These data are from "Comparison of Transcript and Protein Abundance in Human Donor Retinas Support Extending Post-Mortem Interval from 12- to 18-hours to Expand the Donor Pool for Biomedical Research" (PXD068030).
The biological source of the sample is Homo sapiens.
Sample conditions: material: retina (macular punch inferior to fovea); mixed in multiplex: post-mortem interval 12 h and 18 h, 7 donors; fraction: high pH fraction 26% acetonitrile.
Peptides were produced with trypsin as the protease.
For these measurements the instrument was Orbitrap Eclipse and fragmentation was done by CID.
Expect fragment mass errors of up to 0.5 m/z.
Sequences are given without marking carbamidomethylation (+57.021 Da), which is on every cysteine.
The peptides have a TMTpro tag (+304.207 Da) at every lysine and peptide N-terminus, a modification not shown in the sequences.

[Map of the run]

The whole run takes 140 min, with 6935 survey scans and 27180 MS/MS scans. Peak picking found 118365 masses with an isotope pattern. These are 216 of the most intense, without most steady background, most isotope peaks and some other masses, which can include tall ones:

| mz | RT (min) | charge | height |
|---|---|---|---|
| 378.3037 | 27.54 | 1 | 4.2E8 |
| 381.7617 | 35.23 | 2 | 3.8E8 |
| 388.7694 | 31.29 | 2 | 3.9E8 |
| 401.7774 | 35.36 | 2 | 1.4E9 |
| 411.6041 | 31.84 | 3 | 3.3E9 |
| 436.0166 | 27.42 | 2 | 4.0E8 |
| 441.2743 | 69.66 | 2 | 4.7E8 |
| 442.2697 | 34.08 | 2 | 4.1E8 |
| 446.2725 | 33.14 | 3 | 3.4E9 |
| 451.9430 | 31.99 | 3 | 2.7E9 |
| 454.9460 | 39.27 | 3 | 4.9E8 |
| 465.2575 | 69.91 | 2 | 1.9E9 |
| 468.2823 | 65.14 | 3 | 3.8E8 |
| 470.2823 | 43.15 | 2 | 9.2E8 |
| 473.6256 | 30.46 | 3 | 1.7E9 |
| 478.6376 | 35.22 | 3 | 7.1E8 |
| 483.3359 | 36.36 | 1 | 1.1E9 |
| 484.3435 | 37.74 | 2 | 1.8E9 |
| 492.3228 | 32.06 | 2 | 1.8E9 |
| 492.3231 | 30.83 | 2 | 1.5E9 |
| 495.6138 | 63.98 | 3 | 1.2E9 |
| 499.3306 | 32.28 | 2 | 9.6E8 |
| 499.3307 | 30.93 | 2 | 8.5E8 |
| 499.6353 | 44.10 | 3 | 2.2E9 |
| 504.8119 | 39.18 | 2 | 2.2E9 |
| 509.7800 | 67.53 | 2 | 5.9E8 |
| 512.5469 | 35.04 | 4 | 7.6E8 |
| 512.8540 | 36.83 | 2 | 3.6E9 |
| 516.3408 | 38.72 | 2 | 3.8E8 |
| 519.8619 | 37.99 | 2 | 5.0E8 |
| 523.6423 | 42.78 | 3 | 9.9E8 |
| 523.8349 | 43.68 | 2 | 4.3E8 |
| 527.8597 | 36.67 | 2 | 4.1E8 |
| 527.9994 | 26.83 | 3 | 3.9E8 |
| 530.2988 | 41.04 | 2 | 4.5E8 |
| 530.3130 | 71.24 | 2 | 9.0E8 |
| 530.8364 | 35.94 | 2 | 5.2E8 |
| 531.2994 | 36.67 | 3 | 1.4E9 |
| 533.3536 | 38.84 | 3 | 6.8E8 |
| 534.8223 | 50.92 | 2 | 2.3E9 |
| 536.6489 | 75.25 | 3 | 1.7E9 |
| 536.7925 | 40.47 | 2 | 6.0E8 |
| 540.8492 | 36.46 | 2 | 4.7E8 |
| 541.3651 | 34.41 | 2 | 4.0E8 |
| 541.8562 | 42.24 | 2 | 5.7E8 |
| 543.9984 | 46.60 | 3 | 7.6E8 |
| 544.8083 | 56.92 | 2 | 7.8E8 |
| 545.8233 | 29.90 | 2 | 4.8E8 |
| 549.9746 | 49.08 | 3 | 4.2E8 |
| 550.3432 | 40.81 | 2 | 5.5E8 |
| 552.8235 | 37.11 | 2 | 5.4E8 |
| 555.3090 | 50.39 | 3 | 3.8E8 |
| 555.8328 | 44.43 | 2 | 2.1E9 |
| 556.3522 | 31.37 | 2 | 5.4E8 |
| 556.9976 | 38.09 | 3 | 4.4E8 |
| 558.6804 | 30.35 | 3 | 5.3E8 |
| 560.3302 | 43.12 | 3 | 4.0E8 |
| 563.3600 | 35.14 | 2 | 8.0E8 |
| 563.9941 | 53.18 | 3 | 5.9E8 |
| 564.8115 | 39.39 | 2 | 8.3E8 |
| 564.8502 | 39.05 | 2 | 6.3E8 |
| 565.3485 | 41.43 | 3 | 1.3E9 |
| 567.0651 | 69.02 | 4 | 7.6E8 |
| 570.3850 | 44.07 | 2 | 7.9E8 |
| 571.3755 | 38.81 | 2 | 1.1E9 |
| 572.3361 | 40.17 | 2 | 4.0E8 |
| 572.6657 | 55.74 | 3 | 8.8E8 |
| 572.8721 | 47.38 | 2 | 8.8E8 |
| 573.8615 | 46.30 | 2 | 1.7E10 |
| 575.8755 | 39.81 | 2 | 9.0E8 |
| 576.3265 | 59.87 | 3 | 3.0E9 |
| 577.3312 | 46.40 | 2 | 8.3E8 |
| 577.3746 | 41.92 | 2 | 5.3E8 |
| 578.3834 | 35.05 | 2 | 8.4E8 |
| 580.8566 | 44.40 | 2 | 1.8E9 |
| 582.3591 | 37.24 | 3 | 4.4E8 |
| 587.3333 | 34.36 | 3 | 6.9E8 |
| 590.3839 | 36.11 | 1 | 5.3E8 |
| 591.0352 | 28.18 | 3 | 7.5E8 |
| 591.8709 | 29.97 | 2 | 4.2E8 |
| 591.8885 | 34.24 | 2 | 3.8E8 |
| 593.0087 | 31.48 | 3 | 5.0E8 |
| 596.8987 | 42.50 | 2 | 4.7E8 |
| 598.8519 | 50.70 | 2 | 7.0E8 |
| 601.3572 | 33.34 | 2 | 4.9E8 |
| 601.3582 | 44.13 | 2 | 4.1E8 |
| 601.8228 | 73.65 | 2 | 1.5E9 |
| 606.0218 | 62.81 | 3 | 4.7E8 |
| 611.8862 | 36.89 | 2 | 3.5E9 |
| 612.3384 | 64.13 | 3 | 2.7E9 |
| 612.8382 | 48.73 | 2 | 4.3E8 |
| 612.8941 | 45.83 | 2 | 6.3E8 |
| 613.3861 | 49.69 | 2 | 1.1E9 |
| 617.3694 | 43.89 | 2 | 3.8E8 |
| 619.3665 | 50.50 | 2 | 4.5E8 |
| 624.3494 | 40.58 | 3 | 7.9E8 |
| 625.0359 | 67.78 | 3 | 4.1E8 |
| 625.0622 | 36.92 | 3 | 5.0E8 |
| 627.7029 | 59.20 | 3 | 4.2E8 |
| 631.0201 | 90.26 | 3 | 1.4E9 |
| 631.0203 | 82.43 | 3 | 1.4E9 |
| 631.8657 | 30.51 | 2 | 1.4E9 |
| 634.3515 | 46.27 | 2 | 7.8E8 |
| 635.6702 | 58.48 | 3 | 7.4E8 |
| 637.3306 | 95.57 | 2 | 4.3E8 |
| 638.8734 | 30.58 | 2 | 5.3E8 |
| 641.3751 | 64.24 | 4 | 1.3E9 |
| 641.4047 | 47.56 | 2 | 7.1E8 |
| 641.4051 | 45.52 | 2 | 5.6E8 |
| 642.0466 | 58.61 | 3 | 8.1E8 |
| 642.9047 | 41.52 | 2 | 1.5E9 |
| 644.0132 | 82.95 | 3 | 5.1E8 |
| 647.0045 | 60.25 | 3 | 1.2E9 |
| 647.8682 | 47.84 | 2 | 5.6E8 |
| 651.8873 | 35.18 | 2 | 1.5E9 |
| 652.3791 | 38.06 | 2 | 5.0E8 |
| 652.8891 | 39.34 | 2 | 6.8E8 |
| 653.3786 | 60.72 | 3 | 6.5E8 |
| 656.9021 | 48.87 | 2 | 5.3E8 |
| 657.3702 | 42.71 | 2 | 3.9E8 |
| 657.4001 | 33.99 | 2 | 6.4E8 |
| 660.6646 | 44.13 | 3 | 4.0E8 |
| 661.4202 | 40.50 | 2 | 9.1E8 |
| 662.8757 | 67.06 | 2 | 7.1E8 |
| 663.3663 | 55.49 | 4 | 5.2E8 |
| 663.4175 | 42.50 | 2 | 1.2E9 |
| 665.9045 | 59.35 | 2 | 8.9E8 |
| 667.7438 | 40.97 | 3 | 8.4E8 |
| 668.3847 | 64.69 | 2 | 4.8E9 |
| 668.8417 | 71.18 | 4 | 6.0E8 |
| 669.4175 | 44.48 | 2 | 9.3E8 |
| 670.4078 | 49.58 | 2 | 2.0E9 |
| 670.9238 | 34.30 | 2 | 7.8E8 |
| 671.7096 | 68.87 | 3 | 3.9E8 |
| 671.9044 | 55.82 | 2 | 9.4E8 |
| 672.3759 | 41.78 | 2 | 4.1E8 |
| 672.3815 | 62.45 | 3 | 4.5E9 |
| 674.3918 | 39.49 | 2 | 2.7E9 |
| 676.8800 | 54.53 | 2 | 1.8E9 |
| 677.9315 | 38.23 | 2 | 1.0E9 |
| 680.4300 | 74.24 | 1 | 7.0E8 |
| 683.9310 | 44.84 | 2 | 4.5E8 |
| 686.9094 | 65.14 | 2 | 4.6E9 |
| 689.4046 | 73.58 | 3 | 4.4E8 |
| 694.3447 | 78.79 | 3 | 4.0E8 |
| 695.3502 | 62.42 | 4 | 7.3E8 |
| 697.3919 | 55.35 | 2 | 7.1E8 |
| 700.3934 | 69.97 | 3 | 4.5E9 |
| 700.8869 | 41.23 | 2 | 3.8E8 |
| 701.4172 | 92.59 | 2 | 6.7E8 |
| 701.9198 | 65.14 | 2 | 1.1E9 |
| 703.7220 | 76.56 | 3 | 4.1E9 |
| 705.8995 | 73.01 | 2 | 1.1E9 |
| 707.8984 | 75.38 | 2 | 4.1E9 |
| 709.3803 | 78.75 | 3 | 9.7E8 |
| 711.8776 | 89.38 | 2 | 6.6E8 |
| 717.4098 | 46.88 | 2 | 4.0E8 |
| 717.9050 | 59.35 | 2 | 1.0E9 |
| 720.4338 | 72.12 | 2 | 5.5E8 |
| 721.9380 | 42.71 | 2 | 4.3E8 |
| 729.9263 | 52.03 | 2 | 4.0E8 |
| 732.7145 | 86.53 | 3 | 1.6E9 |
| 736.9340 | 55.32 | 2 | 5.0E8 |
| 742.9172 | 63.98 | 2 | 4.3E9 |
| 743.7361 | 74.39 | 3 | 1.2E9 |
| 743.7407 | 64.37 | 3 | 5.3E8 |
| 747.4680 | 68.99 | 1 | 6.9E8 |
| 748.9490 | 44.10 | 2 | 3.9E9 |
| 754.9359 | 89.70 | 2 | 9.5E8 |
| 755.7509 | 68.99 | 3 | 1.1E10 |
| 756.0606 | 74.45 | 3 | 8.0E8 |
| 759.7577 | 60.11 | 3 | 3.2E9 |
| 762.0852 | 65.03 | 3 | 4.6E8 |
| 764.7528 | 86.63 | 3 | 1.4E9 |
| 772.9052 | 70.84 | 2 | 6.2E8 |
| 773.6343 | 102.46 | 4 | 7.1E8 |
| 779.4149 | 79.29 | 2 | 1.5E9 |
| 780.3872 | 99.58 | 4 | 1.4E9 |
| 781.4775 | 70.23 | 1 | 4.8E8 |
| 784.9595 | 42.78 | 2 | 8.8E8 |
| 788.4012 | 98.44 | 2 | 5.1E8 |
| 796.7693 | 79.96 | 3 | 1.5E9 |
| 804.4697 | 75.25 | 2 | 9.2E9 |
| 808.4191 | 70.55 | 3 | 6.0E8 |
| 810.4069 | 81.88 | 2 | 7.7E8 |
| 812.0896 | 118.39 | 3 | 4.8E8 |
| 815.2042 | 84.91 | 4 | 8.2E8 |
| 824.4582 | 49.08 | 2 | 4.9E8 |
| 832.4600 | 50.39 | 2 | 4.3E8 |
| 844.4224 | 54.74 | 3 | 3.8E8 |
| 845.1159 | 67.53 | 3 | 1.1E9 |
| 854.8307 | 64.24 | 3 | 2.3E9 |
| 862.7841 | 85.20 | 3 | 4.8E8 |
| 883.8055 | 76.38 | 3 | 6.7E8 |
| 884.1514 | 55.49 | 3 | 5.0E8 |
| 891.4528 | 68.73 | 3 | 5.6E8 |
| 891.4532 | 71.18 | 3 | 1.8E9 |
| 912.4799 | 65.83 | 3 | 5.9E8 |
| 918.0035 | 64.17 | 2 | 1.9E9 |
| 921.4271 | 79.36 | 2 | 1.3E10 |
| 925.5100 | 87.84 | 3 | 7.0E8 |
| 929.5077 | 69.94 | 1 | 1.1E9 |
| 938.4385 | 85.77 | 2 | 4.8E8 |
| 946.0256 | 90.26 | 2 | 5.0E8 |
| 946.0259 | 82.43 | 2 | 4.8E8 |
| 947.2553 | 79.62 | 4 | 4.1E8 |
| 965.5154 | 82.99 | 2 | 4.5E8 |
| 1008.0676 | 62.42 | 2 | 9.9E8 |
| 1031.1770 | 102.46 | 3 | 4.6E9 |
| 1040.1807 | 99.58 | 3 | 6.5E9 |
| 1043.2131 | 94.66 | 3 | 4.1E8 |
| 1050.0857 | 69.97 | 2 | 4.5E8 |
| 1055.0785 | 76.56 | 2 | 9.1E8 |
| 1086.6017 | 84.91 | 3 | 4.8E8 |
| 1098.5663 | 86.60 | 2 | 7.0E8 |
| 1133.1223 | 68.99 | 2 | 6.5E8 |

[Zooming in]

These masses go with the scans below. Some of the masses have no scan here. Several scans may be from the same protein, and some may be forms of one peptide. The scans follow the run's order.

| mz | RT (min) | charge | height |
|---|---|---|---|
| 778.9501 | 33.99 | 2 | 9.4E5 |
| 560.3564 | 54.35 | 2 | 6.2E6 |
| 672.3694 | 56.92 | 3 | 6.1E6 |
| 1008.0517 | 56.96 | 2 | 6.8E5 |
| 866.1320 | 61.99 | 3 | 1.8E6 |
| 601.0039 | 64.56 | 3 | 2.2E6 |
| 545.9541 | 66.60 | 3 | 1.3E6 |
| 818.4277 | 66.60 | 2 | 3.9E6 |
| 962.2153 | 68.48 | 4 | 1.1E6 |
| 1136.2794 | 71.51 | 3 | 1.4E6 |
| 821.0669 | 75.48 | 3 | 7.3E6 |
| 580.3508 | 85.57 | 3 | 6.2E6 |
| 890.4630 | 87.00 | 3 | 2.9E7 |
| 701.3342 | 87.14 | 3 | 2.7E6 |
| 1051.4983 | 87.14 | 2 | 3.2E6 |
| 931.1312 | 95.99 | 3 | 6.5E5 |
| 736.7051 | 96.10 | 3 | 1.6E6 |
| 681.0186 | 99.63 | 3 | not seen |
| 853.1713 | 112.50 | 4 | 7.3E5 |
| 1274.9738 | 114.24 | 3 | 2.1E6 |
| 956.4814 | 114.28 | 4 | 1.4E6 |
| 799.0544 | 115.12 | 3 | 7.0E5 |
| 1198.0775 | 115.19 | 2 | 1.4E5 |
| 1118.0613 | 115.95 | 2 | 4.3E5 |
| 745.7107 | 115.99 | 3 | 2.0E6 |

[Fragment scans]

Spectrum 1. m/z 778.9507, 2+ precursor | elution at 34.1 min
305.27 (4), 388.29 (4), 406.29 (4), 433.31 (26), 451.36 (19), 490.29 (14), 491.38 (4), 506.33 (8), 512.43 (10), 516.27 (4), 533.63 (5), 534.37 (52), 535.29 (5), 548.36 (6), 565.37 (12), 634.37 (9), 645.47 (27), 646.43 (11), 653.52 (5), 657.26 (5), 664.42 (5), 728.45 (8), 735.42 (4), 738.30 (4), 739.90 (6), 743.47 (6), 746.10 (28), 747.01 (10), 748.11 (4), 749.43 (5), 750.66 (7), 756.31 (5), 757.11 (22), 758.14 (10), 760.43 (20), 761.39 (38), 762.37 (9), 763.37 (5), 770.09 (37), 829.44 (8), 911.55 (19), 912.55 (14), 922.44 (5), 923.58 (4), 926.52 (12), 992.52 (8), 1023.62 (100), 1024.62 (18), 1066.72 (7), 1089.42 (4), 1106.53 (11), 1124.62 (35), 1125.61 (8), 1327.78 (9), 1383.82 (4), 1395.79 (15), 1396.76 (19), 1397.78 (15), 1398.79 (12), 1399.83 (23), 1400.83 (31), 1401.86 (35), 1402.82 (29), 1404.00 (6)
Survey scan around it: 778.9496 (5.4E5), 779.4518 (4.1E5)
Best match: QTPPTYNK
Probability: 99%
What each peak is: {"1023.62": "y6", "534.37": "b2", "770.09": "prec-H2O^2+", "1124.62": "y7", "433.31": "b1", "451.36": "y1", "1024.62": "y6 13C", "565.37": "y2", "926.52": "y5", "1106.53": "b7", "512.43": "y6^2+", "829.44": "y4 or b5", "1125.61": "y7 13C", "992.52": "b6", "506.33": "a2", "548.36": "y2-NH3", "535.29": "b2 13C", "516.27": "b2-H2O"}

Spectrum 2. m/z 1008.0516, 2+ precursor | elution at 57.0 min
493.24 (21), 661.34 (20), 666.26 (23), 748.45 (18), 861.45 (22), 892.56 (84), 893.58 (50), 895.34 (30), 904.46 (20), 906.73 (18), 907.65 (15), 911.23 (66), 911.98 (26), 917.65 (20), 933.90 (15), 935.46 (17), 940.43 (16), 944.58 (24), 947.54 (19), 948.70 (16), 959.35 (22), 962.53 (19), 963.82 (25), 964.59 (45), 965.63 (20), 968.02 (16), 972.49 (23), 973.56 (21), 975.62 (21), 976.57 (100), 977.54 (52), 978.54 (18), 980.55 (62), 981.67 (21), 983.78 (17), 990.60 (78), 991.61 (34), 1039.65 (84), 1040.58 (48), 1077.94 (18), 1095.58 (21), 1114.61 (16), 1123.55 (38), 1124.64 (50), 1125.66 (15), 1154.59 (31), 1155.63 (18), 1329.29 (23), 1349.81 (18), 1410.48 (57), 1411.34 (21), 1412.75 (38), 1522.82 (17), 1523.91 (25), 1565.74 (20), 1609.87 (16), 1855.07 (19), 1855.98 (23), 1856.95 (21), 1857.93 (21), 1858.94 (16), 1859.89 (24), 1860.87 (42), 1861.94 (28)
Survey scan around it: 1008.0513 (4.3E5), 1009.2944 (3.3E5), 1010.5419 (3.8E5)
Best match: TSPASLDFPESQK
Probability: 99%
What each peak is: {"976.57": "b7", "1039.65": "y6", "892.56": "y5", "977.54": "b7 13C", "893.58": "y5 13C", "1040.58": "y6 13C", "1123.55": "b8", "1154.59": "y7", "861.45": "b6", "493.24": "b2", "1095.58": "a8", "661.34": "b4", "1349.81": "b10", "748.45": "b5", "1155.63": "y7 13C", "1522.82": "y11", "1609.87": "y12"}

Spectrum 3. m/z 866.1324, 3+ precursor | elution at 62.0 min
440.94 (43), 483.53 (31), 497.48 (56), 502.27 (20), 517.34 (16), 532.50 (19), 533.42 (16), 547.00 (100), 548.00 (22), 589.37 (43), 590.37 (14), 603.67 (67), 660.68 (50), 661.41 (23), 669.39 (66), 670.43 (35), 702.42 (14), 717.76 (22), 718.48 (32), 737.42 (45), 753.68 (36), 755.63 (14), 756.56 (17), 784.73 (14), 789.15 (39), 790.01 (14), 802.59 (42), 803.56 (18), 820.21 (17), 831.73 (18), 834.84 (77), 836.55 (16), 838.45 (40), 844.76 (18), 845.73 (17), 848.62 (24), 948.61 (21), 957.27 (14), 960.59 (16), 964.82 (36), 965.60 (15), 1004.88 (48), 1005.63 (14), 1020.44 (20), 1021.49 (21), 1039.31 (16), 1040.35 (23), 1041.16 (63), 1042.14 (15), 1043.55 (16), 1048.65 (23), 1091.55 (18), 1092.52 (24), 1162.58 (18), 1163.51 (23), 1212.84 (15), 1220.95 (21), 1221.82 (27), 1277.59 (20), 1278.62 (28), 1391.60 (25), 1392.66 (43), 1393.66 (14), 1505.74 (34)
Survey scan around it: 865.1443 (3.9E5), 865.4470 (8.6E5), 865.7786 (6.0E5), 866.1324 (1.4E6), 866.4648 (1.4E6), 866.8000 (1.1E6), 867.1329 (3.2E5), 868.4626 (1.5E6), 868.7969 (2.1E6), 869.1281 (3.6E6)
Best match: VAGHPNIVINN[Deamidated]AAGNFISPTER
Probability: 80%
Not ruled out: VAGHPNIVIN[Deamidated]NAAGNFISPTER (prob. 15%)
The peaks do not settle the modification site.
What each peak is, taking the likeliest candidate: {"547.00": "b8^2+", "603.67": "b9^2+", "669.39": "b4", "497.48": "b7^2+", "660.68": "b10^2+", "1004.88": "b17^2+", "589.37": "y5", "440.94": "b6^2+", "802.59": "y15^2+", "789.15": "b13^2+", "964.82": "y18^2+", "753.68": "b12^2+", "670.43": "b4 13C", "1505.74": "b12", "1391.60": "y13", "1092.52": "b8", "717.76": "b11^2+", "502.27": "y4", "1277.59": "y12", "1020.44": "y9", "532.50": "b3", "1091.55": "y10", "1162.58": "y11", "702.42": "y6", "590.37": "y5 13C"}

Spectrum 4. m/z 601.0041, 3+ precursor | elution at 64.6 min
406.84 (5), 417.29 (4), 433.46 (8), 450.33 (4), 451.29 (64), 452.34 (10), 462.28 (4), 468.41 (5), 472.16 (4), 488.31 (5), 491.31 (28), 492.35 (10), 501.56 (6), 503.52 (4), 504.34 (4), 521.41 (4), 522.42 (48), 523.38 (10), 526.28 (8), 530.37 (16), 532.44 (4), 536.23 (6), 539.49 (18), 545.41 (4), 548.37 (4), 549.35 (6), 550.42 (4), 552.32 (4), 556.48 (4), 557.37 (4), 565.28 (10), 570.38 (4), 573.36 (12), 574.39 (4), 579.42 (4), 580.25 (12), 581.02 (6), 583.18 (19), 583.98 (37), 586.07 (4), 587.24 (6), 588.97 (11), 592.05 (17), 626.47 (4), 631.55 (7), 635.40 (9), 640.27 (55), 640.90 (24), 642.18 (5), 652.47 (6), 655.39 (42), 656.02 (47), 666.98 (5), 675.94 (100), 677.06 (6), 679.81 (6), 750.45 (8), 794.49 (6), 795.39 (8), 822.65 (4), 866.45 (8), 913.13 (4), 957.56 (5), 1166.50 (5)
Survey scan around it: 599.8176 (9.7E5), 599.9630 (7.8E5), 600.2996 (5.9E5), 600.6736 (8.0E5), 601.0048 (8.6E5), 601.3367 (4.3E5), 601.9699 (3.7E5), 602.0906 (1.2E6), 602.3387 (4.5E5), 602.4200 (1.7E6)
Best match: FDDIAGQDLAK
Probability: 99%
What each peak is: {"451.29": "y1", "640.27": "b9^2+", "522.42": "y2", "583.98": "b8^2+", "523.38": "y2 13C", "635.40": "y3", "795.39": "b4", "750.45": "y4", "526.28": "b7^2+", "866.45": "b5", "549.35": "b2-H2O", "1166.50": "b8", "468.41": "y6^2+", "462.28": "b6^2+"}

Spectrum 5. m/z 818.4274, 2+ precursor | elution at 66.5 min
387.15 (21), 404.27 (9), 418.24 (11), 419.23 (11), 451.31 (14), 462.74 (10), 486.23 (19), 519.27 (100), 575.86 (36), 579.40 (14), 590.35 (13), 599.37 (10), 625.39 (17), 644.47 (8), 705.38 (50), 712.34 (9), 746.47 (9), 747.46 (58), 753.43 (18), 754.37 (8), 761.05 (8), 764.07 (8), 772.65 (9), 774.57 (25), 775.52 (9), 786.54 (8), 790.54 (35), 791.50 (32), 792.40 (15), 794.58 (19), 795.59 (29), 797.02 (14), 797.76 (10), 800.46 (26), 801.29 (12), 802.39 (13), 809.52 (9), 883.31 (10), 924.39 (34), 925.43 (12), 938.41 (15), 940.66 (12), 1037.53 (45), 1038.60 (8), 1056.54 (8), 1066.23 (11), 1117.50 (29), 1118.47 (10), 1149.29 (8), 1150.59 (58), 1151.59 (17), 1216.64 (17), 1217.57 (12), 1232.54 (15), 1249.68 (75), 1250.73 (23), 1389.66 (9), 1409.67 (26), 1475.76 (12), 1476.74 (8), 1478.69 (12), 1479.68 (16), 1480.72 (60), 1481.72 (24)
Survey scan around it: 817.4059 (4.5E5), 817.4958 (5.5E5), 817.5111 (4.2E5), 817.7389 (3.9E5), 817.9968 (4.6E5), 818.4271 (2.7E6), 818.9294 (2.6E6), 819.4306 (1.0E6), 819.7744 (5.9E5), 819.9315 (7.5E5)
Best match: VDAYGNLLVCAH
Probability: 99%
What each peak is: {"519.27": "b2", "1249.68": "b9", "1480.72": "b11", "1150.59": "b8", "1037.53": "b7", "924.39": "b6", "1117.50": "y10", "1409.67": "b10", "1481.72": "b11 13C", "1250.73": "b9 13C", "387.15": "y3", "486.23": "y4", "753.43": "b4", "1151.59": "b8 13C", "1232.54": "y11", "590.35": "b3", "925.43": "b6 13C", "1118.47": "y10 13C", "883.31": "y8", "599.37": "y5", "809.52": "prec-H2O^2+", "712.34": "y6", "404.27": "b1", "1038.60": "b7 13C", "754.37": "b4 13C"}

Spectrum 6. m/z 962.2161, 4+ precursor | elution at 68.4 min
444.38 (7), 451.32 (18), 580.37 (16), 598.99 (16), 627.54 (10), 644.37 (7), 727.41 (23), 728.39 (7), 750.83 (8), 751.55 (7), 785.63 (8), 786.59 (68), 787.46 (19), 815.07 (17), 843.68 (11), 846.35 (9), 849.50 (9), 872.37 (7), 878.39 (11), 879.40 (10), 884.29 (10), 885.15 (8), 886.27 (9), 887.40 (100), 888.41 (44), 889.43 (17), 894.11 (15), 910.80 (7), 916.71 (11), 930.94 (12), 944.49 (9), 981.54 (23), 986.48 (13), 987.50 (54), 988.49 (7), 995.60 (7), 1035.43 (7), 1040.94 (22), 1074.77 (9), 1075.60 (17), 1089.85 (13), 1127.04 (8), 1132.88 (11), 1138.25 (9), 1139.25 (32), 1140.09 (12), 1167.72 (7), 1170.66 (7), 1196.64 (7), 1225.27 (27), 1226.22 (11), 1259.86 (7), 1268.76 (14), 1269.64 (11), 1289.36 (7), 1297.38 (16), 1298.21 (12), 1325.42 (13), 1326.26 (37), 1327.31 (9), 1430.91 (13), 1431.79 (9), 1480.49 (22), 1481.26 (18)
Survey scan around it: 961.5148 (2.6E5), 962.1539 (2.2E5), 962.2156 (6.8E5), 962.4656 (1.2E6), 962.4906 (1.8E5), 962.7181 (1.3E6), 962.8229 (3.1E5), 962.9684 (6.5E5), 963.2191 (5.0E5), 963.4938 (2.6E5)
Best match: VQSTELCAGHLAGGTDSCQGDSGGPLVCFEK
Probability: 99%
What each peak is: {"887.40": "y4", "786.59": "b12^2+", "888.41": "y4 13C", "1139.25": "b19^2+", "1225.27": "b21^2+", "727.41": "y3", "1480.49": "b27^2+", "451.32": "y1", "815.07": "b13^2+", "580.37": "y2", "1297.38": "b23^2+", "598.99": "y7^2+", "894.11": "b15^2+", "1268.76": "b22^2+", "986.48": "y5", "1430.91": "b26^2+", "843.68": "b14^2+", "627.54": "y8^2+", "849.50": "b5 or y13^2+", "944.49": "b6-H2O", "1138.25": "y19^2+", "750.83": "b11^2+", "785.63": "y12^2+", "728.39": "y3 13C", "1196.64": "y7", "1167.72": "b20^2+", "444.38": "y4^2+"}

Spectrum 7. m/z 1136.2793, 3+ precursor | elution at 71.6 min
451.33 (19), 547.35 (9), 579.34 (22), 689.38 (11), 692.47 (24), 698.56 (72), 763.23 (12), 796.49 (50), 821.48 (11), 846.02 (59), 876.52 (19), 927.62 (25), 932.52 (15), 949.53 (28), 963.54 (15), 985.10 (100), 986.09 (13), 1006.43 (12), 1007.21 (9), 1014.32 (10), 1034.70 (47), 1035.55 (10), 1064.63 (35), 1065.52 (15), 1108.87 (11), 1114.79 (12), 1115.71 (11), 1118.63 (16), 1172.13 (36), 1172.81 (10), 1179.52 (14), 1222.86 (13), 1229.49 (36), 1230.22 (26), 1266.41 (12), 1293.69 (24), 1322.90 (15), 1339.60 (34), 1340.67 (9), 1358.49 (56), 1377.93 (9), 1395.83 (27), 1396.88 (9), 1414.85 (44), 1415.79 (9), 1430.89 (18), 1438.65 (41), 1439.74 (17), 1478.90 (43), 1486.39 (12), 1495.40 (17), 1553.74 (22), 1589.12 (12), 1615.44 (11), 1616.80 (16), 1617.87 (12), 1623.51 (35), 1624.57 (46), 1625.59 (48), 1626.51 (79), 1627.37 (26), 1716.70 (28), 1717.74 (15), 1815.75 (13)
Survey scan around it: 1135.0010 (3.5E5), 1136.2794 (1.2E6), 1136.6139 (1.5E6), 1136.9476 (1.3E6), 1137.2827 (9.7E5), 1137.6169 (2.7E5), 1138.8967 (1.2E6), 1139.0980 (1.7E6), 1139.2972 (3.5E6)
Best match: IESELSKPVVYDVCDDQEIQK
Probability: 99%
What each peak is: {"985.10": "b12^2+", "698.56": "b7^2+", "846.02": "b10^2+", "1358.49": "b18^2+", "796.49": "b9^2+", "1034.70": "b13^2+", "1414.85": "b19^2+", "1478.90": "b20^2+", "1438.65": "y9", "1172.13": "b15^2+", "1229.49": "b16^2+", "1064.63": "y6", "1339.60": "y8", "1716.70": "y11", "949.53": "y5", "1395.83": "b7", "927.62": "b11^2+", "1293.69": "b17^2+", "692.47": "y3", "1553.74": "y10", "579.34": "y2", "876.52": "b5", "451.33": "y1", "1430.89": "y19^2+", "1439.74": "y9 13C", "1495.40": "y20^2+", "1717.74": "y11 13C", "932.52": "y5-NH3", "1322.90": "y17^2+", "1065.52": "y6 13C", "963.54": "b6", "1179.52": "y7", "1815.75": "y12", "1222.86": "y15^2+", "1114.79": "b14^2+", "1486.39": "y20-H2O^2+", "1006.43": "y14^2+", "1266.41": "y16^2+", "821.48": "y4", "1396.88": "b7 13C", "1340.67": "y8 13C", "547.35": "b2"}

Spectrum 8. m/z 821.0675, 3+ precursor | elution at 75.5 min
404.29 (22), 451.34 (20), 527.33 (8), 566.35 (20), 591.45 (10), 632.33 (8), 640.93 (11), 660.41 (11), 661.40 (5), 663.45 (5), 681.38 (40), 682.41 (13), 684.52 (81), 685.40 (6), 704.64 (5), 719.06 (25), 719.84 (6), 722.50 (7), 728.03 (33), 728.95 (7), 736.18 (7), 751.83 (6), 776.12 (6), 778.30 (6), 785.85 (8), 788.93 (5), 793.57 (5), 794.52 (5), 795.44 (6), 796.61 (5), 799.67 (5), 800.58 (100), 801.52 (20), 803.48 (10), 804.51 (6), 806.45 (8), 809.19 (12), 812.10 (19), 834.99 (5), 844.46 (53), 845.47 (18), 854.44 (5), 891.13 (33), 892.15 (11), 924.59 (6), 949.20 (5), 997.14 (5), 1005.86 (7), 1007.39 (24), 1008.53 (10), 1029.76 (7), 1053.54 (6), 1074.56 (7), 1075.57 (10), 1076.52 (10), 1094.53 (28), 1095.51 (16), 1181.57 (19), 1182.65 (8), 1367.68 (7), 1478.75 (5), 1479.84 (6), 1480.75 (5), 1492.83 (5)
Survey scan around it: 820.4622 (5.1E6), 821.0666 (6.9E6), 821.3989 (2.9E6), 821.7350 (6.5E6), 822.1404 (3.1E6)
Best match: VPMYEEQWSYYDDK
Probability: 99%
What each peak is: {"800.58": "b10-H2O^2+", "684.52": "b8^2+", "844.46": "y4", "681.38": "y3", "891.13": "b11^2+", "728.03": "b9^2+", "1094.53": "y6", "719.06": "b9-H2O^2+", "1007.39": "y5", "404.29": "b1", "566.35": "y2", "451.34": "y1", "1181.57": "b7", "845.47": "y4 13C", "1095.51": "y6 13C", "682.41": "y3 13C", "809.19": "b10^2+", "640.93": "y7^2+", "591.45": "b7^2+", "1008.53": "y5 13C", "1182.65": "b7 13C", "632.33": "b3", "1367.68": "b8", "1029.76": "y13^2+", "1005.86": "b13^2+", "924.59": "b5", "1053.54": "b6", "795.44": "b4", "663.45": "y3-H2O"}

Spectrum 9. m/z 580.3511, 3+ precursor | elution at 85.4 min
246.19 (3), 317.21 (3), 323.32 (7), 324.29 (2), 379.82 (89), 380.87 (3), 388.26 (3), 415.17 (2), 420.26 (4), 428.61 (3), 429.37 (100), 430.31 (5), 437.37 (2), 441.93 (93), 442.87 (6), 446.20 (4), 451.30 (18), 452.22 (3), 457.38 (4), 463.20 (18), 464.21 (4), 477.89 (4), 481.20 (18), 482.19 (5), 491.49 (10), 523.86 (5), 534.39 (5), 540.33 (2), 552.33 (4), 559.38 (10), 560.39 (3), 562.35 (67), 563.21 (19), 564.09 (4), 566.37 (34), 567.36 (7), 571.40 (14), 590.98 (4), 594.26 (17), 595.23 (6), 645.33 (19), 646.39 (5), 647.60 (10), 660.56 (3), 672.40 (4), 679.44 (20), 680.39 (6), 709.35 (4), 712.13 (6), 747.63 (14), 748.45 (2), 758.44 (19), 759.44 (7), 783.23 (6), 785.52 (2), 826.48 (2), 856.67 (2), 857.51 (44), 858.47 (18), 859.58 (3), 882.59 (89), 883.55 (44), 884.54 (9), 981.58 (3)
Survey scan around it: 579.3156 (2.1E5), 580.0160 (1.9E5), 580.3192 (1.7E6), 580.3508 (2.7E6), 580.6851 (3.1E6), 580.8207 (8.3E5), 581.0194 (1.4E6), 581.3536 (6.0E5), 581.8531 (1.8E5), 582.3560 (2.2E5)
Best match: DPQLVPILIEAAR
Probability: 99%
What each peak is: {"429.37": "b5^2+", "441.93": "y8^2+", "379.82": "b4^2+", "882.59": "y8", "883.55": "y8 13C", "857.51": "b5", "645.33": "b3", "758.44": "b4", "858.47": "b5 13C", "747.63": "b11^2+", "491.49": "y9^2+", "647.60": "b9^2+", "559.38": "y5", "759.44": "b4 13C", "534.39": "b7^2+", "646.39": "b3 13C", "420.26": "b1", "672.40": "y6", "446.20": "y4", "590.98": "b8^2+", "477.89": "b6^2+", "660.56": "y12^2+", "560.39": "y5 13C", "317.21": "y3", "246.19": "y2", "981.58": "y9", "785.52": "y7"}

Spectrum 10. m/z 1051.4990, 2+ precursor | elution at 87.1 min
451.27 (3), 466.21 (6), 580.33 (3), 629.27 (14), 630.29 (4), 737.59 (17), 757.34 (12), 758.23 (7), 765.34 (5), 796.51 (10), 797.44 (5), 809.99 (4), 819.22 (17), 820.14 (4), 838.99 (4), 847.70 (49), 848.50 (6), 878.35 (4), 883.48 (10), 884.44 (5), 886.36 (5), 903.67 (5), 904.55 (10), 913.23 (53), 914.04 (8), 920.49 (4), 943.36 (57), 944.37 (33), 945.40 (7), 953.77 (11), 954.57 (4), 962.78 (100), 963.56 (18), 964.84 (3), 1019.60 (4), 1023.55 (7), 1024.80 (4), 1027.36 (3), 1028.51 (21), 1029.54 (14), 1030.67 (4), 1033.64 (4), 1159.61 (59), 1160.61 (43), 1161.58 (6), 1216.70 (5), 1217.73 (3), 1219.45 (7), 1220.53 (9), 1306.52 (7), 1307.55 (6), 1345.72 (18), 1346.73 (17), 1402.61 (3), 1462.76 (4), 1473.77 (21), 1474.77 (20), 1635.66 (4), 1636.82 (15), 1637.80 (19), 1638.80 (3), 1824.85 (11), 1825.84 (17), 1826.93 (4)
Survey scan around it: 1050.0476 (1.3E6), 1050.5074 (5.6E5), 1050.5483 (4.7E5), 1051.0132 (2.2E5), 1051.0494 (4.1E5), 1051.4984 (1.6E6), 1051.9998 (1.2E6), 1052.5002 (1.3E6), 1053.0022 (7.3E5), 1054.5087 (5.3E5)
Best match: YTNLSYIGEGAYGMVC
Probability: 99%
What each peak is: {"1159.61": "b7", "943.36": "y9", "1160.61": "b7 13C", "944.37": "y9 13C", "1473.77": "b11", "1028.51": "b6-H2O", "1474.77": "b11 13C", "1637.80": "b12 13C", "1345.72": "b9", "1346.73": "b9 13C", "1636.82": "b12", "629.27": "y5", "757.34": "y7", "1824.85": "b14", "796.51": "b4", "883.48": "b5", "1306.52": "y12", "758.23": "y7 13C", "1219.45": "y11", "466.21": "y4", "1307.55": "y12 13C", "1216.70": "b8", "797.44": "b4 13C", "884.44": "b5 13C", "886.36": "y8", "630.29": "y5 13C", "1217.73": "b8 13C"}

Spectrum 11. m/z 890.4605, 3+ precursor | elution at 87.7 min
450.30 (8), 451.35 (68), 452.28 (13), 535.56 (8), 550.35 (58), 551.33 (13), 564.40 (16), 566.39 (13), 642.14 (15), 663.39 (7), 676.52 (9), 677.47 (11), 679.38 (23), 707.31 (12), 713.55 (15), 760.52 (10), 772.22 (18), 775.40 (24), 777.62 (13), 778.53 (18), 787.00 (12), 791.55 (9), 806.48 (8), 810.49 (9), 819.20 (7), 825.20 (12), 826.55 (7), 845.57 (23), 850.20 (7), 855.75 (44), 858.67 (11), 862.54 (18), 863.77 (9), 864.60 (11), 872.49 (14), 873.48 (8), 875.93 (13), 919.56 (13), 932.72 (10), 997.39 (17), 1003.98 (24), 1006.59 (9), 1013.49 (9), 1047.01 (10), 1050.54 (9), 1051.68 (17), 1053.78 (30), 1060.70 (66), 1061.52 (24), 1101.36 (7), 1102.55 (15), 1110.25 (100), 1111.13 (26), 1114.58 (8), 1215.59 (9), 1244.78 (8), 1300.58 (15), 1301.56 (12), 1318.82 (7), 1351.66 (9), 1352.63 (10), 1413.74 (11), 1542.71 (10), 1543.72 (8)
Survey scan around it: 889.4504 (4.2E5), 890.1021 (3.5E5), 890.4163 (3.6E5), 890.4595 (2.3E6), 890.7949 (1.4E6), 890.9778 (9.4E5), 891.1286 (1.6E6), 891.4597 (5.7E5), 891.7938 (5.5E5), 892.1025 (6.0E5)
Best match: MDQGNYTSVLEFSDDIVK
Probability: 99%
What each peak is: {"1110.25": "b17^2+", "451.35": "y1", "1060.70": "b16^2+", "550.35": "y2", "1003.98": "b15^2+", "679.38": "b3", "845.57": "b12^2+", "778.53": "y4", "772.22": "b11^2+", "564.40": "y7^2+", "1300.58": "b9", "452.28": "y1 13C", "707.31": "b10^2+", "1301.56": "b9 13C", "1413.74": "b10", "760.52": "y4-H2O", "1542.71": "b11", "676.52": "y9-H2O^2+", "1013.49": "b6", "1114.58": "b7", "1543.72": "b11 13C", "663.39": "y3"}

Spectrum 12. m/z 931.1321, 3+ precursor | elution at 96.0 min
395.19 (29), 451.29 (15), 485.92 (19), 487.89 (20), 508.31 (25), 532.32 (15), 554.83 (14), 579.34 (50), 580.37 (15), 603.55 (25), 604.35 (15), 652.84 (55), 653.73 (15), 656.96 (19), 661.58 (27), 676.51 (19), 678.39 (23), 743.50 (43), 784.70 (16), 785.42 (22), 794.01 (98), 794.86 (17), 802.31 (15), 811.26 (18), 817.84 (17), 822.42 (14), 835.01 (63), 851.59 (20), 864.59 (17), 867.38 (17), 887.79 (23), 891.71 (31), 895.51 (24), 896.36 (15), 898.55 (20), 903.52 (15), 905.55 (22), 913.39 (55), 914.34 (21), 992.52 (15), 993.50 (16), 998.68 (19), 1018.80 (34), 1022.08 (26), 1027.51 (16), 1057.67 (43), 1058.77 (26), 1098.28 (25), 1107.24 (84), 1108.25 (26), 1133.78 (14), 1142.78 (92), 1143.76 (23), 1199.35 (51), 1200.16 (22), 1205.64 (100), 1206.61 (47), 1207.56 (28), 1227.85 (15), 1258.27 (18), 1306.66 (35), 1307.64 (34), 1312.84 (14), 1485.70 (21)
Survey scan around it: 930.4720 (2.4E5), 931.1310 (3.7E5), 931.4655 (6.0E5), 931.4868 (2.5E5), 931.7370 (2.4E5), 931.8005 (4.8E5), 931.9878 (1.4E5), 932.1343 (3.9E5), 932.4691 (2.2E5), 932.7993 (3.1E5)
Best match: GADLTTEADSGYTPMDLAVALGYR
Probability: 90%
What each peak is: {"1205.64": "y11", "794.01": "b13^2+", "1142.78": "b20^2+", "1107.24": "b19^2+", "1199.35": "b21^2+", "579.34": "y5", "1206.61": "y11 13C", "743.50": "b12^2+", "1057.67": "b18^2+", "1306.66": "y12", "1307.64": "y12 13C", "395.19": "y3", "1022.08": "b17^2+", "508.31": "y4", "603.55": "y11^2+", "678.39": "y6", "1485.70": "b12", "992.52": "b7", "580.37": "y5 13C", "1227.85": "b22^2+", "1133.78": "b20-H2O^2+", "554.83": "y10^2+"}

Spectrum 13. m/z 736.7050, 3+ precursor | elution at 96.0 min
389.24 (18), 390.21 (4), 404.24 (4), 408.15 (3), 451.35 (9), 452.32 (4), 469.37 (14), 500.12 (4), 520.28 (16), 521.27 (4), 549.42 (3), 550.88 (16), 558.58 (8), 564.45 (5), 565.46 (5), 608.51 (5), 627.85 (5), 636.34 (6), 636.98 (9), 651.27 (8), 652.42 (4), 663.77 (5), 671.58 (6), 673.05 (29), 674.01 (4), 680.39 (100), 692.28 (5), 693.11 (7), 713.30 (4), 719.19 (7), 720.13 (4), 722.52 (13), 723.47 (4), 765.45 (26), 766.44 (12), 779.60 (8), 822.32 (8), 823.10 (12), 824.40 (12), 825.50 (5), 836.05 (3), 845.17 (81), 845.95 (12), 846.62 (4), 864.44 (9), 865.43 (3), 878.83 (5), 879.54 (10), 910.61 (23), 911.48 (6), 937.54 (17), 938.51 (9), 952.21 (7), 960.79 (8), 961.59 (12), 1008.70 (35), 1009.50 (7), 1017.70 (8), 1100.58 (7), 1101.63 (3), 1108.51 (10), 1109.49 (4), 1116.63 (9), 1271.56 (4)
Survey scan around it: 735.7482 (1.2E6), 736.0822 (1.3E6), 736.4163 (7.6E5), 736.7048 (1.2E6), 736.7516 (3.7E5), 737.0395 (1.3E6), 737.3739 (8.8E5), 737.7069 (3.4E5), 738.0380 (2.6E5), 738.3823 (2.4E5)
Best match: IYDQLYDEVNMMTIR
Probability: 99%
What each peak is: {"845.17": "b11^2+", "1008.70": "b14-H2O^2+", "673.05": "b8^2+", "765.45": "y6", "910.61": "b12^2+", "389.24": "y3", "937.54": "b5", "550.88": "b6^2+", "520.28": "y4", "469.37": "b5^2+", "722.52": "b9^2+", "766.44": "y6 13C", "824.40": "b4", "1108.51": "y9", "864.44": "y7", "938.51": "b5 13C", "651.27": "y5", "779.60": "b10^2+", "960.79": "b13^2+", "1100.58": "b6", "636.34": "y10^2+", "825.50": "b4 13C", "608.51": "b7^2+", "1271.56": "y10", "521.27": "y4 13C", "1109.49": "y9 13C", "652.42": "y5 13C", "865.43": "y7 13C", "1101.63": "b6 13C"}

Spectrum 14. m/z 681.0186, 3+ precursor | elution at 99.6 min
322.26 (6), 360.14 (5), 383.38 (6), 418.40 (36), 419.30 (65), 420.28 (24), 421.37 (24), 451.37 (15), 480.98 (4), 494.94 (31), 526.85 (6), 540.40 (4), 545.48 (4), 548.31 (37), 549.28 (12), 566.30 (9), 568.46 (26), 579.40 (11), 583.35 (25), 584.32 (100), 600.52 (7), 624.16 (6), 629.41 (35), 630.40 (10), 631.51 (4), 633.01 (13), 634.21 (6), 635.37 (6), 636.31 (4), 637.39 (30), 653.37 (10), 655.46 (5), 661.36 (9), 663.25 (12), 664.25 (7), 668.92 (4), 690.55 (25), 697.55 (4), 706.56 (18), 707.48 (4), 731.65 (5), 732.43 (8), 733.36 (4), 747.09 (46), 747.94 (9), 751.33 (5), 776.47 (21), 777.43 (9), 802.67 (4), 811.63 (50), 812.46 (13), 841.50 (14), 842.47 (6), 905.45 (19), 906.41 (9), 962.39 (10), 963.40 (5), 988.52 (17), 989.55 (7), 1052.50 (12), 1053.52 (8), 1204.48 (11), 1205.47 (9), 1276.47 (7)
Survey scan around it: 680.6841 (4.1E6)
Best match: no reliable match

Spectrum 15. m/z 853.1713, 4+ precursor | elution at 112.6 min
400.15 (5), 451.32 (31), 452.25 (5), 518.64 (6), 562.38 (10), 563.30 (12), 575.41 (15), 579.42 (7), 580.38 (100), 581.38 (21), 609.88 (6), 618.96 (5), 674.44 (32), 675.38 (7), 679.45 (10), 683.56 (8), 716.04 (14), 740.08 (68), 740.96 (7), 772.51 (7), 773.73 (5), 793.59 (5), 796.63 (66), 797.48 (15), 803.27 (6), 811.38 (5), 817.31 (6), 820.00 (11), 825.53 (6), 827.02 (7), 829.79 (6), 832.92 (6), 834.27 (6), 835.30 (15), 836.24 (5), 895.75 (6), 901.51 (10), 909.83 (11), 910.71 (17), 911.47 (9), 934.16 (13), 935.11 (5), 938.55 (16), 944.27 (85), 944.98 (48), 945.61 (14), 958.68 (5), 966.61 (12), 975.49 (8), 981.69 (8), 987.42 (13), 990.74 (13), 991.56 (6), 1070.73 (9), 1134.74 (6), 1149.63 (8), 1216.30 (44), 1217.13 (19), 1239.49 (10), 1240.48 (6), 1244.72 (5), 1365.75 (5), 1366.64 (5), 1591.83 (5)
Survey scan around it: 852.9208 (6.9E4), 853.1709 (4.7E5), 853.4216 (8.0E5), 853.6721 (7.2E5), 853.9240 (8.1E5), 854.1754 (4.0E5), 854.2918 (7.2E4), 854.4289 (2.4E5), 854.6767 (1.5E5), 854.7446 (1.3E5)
Best match: EAATTEELSELLDCLCQYGENVEK
Probability: 90%
What each peak is: {"580.38": "y2", "740.08": "b11^2+", "796.63": "b12^2+", "1216.30": "b18^2+", "451.32": "y1", "581.38": "y2 13C", "575.41": "b8^2+", "716.04": "y9^2+", "990.74": "b15^2+", "934.16": "b14^2+", "966.61": "y13^2+", "563.30": "y2-NH3", "909.83": "y12^2+", "679.45": "y3", "562.38": "y2-H2O", "1070.73": "b16^2+", "1149.63": "b8", "981.69": "b15-H2O^2+", "772.51": "y10^2+", "1134.74": "b17^2+", "1244.72": "b19^2+", "1591.83": "b12", "452.25": "y1 13C", "793.59": "y4", "1365.75": "b10", "1366.64": "b10 13C"}

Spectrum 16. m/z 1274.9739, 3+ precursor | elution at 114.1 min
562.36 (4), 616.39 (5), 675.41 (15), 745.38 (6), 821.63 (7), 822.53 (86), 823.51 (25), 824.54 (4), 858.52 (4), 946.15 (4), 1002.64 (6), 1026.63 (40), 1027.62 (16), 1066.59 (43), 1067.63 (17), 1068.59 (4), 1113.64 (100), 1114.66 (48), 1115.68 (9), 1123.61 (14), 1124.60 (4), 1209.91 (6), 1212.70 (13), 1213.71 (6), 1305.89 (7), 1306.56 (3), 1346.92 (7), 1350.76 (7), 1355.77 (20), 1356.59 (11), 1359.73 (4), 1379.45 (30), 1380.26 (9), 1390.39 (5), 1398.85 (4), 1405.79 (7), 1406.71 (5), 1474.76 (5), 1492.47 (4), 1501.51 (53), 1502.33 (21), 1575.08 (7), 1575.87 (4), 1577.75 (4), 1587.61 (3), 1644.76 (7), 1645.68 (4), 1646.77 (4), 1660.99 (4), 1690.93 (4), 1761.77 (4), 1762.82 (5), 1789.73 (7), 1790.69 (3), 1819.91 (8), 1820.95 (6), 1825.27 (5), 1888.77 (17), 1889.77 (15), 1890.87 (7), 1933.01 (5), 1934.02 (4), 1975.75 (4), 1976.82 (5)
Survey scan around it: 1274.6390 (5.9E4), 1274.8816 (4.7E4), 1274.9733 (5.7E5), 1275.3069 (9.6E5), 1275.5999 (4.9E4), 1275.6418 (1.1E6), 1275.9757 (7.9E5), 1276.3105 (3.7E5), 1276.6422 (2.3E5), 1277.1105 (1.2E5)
Best match: QELFPFGPGQGDLELEDGDDFVSPALELSGALR
Probability: 99%
What each peak is: {"1113.64": "y11", "822.53": "b4", "1501.51": "y29^2+", "1114.66": "y11 13C", "1066.59": "b6", "1026.63": "y10", "1379.45": "y27^2+", "823.51": "b4 13C", "1355.77": "b22^2+", "1067.63": "b6 13C", "1027.62": "y10 13C", "675.41": "b3", "1123.61": "b7 or y21^2+", "1212.70": "y12", "1819.91": "b14", "1350.76": "y26^2+", "1405.79": "b10", "1002.64": "y19^2+", "745.38": "y7", "1213.71": "y12 13C", "1820.95": "b14 13C", "1474.76": "y14", "1933.01": "b15", "1406.71": "b10 13C", "616.39": "y6", "1762.82": "y17 13C", "858.52": "y8", "1690.93": "b13", "1761.77": "y17", "1660.99": "b28^2+", "1359.73": "y13", "946.15": "y18^2+", "1934.02": "b15 13C", "1577.75": "b12", "562.36": "b2"}

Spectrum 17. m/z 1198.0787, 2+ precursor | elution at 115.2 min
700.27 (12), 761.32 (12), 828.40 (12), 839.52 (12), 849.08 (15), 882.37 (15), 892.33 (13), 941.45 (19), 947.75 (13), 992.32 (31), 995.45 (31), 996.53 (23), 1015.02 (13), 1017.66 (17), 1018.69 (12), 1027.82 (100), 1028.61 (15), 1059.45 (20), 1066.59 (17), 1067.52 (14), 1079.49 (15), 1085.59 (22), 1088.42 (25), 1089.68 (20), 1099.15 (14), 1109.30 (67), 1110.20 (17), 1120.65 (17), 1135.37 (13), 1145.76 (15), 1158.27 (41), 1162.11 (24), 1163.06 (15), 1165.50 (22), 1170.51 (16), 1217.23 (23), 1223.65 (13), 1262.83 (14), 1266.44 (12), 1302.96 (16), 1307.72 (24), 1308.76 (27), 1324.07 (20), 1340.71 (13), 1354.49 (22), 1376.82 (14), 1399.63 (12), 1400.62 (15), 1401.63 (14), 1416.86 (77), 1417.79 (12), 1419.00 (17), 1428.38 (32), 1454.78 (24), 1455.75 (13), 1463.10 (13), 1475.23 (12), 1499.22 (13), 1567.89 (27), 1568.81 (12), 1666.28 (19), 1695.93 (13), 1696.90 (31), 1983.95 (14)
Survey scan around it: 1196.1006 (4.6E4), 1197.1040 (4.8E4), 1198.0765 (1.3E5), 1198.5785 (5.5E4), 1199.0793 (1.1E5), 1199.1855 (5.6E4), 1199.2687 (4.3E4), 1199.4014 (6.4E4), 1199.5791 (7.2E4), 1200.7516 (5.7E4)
Best match: SEEMTLAQLFLQSEAAYC
Probability: 90%
What each peak is: {"995.45": "b6", "1567.89": "b11", "1088.42": "y9", "1454.78": "b10", "1307.72": "b9", "996.53": "b6 13C", "941.45": "y8", "1066.59": "b7", "1400.62": "y12", "882.37": "b5", "1067.52": "b7 13C", "1401.63": "y12 13C", "1455.75": "b10 13C", "1695.93": "b12", "700.27": "y6", "1568.81": "b11 13C", "828.40": "y7"}

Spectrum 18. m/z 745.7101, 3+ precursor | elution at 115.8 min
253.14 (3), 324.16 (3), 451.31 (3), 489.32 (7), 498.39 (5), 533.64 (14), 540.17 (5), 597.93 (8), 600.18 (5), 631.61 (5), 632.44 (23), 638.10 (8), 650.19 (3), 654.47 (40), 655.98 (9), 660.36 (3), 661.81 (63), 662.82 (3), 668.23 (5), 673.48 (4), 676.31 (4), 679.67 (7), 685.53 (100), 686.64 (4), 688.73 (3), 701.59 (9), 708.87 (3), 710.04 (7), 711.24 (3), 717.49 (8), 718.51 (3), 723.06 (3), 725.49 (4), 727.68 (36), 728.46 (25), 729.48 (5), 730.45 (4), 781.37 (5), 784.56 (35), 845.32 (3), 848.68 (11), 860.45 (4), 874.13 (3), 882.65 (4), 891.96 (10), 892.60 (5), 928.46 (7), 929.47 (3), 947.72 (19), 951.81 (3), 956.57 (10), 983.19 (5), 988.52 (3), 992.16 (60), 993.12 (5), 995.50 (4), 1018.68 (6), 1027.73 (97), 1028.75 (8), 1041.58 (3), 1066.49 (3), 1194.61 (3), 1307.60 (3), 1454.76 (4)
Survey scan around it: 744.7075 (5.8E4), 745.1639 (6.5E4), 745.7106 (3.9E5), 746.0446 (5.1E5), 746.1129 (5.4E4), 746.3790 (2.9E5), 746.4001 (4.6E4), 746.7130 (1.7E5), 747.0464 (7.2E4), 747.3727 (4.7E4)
Against scan 17, this peptide measures about 160.03 Da lighter. Recurring here: that scan's b6, b7 and b9. Moved by the same mass: that scan's y6 to 540.17 (y5 here), y7 to 668.23 (y6 here), y9 to 928.46 (y8 here).
Best match: SEEMTLAQLFLQSEAAY
Probability: 90%
What each peak is: {"1027.73": "b16^2+", "992.16": "b15^2+", "654.47": "b9^2+", "727.68": "b10^2+", "784.56": "b11^2+", "632.44": "b3-H2O", "947.72": "b14-H2O^2+", "533.64": "b7^2+", "848.68": "b12^2+", "891.96": "b13^2+", "956.57": "b14^2+", "597.93": "b8^2+", "928.46": "y8", "668.23": "y6", "540.17": "y5", "995.50": "b6", "1307.60": "b9", "1066.49": "b7", "253.14": "y2", "1194.61": "b8", "1041.58": "y9", "929.47": "y8 13C", "324.16": "y3"}

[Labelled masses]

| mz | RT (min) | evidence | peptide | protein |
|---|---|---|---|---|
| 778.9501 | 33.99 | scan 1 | QTPPTYNK | ATP6V0A1 |
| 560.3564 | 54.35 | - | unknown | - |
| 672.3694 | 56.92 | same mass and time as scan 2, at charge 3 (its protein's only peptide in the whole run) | TSPASLDFPESQK | CHAMP1 (rests on one peptide) |
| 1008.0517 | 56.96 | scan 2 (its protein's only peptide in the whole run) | TSPASLDFPESQK | CHAMP1 (rests on one peptide) |
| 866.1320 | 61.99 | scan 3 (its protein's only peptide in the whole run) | VAGHPNIVINN[Deamidated]AAGNFISPTER (site uncertain) | DECR1 (rests on one peptide) |
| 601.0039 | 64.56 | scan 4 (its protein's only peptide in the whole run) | FDDIAGQDLAK | SPAST (rests on one peptide) |
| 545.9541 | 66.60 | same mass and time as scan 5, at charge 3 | VDAYGNLLVCAH | NT5C2 |
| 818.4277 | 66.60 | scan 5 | VDAYGNLLVCAH | NT5C2 |
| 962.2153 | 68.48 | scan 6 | VQSTELCAGHLAGGTDSCQGDSGGPLVCFEK | PLG |
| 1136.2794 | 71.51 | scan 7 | IESELSKPVVYDVCDDQEIQK | SYNE2 |
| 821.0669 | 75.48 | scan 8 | VPMYEEQWSYYDDK | TJP1 |
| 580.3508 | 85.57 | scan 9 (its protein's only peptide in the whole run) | DPQLVPILIEAAR | NSDHL (rests on one peptide) |
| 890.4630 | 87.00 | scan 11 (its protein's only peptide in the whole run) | MDQGNYTSVLEFSDDIVK | KMT2A (rests on one peptide) |
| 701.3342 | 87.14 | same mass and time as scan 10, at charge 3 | YTNLSYIGEGAYGMVC | MAPK1 |
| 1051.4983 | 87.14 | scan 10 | YTNLSYIGEGAYGMVC | MAPK1 |
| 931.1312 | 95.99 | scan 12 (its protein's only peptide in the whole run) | GADLTTEADSGYTPMDLAVALGYR | RFXANK (rests on one peptide) |
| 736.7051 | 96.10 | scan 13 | IYDQLYDEVNMMTIR | SYNE2 |
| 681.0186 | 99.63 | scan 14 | unknown | - |
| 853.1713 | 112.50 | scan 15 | EAATTEELSELLDCLCQYGENVEK | SYNE2 |
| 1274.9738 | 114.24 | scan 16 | QELFPFGPGQGDLELEDGDDFVSPALELSGALR | NID1 |
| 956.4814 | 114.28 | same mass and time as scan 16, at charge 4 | QELFPFGPGQGDLELEDGDDFVSPALELSGALR | NID1 |
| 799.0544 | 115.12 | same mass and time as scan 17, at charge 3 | SEEMTLAQLFLQSEAAYC | ATP6V0A1 |
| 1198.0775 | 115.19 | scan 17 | SEEMTLAQLFLQSEAAYC | ATP6V0A1 |
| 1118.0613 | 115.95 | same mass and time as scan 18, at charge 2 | SEEMTLAQLFLQSEAAY | ATP6V0A1 |
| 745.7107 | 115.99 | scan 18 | SEEMTLAQLFLQSEAAY | ATP6V0A1 |

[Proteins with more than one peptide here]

- Scans 1, 17 and 18: 3 peptides of V-type proton ATPase 116 kDa subunit a 1 (ATP6V0A1, Q93050). These scans cover residues 7-24 and 359-366 of its 837 residues.
- Scans 7, 13 and 15: 3 peptides of Nesprin-2 (SYNE2, Q8WXH0). These scans cover residues 3500-3523, 5281-5295 and 6041-6061 of its 6885 residues.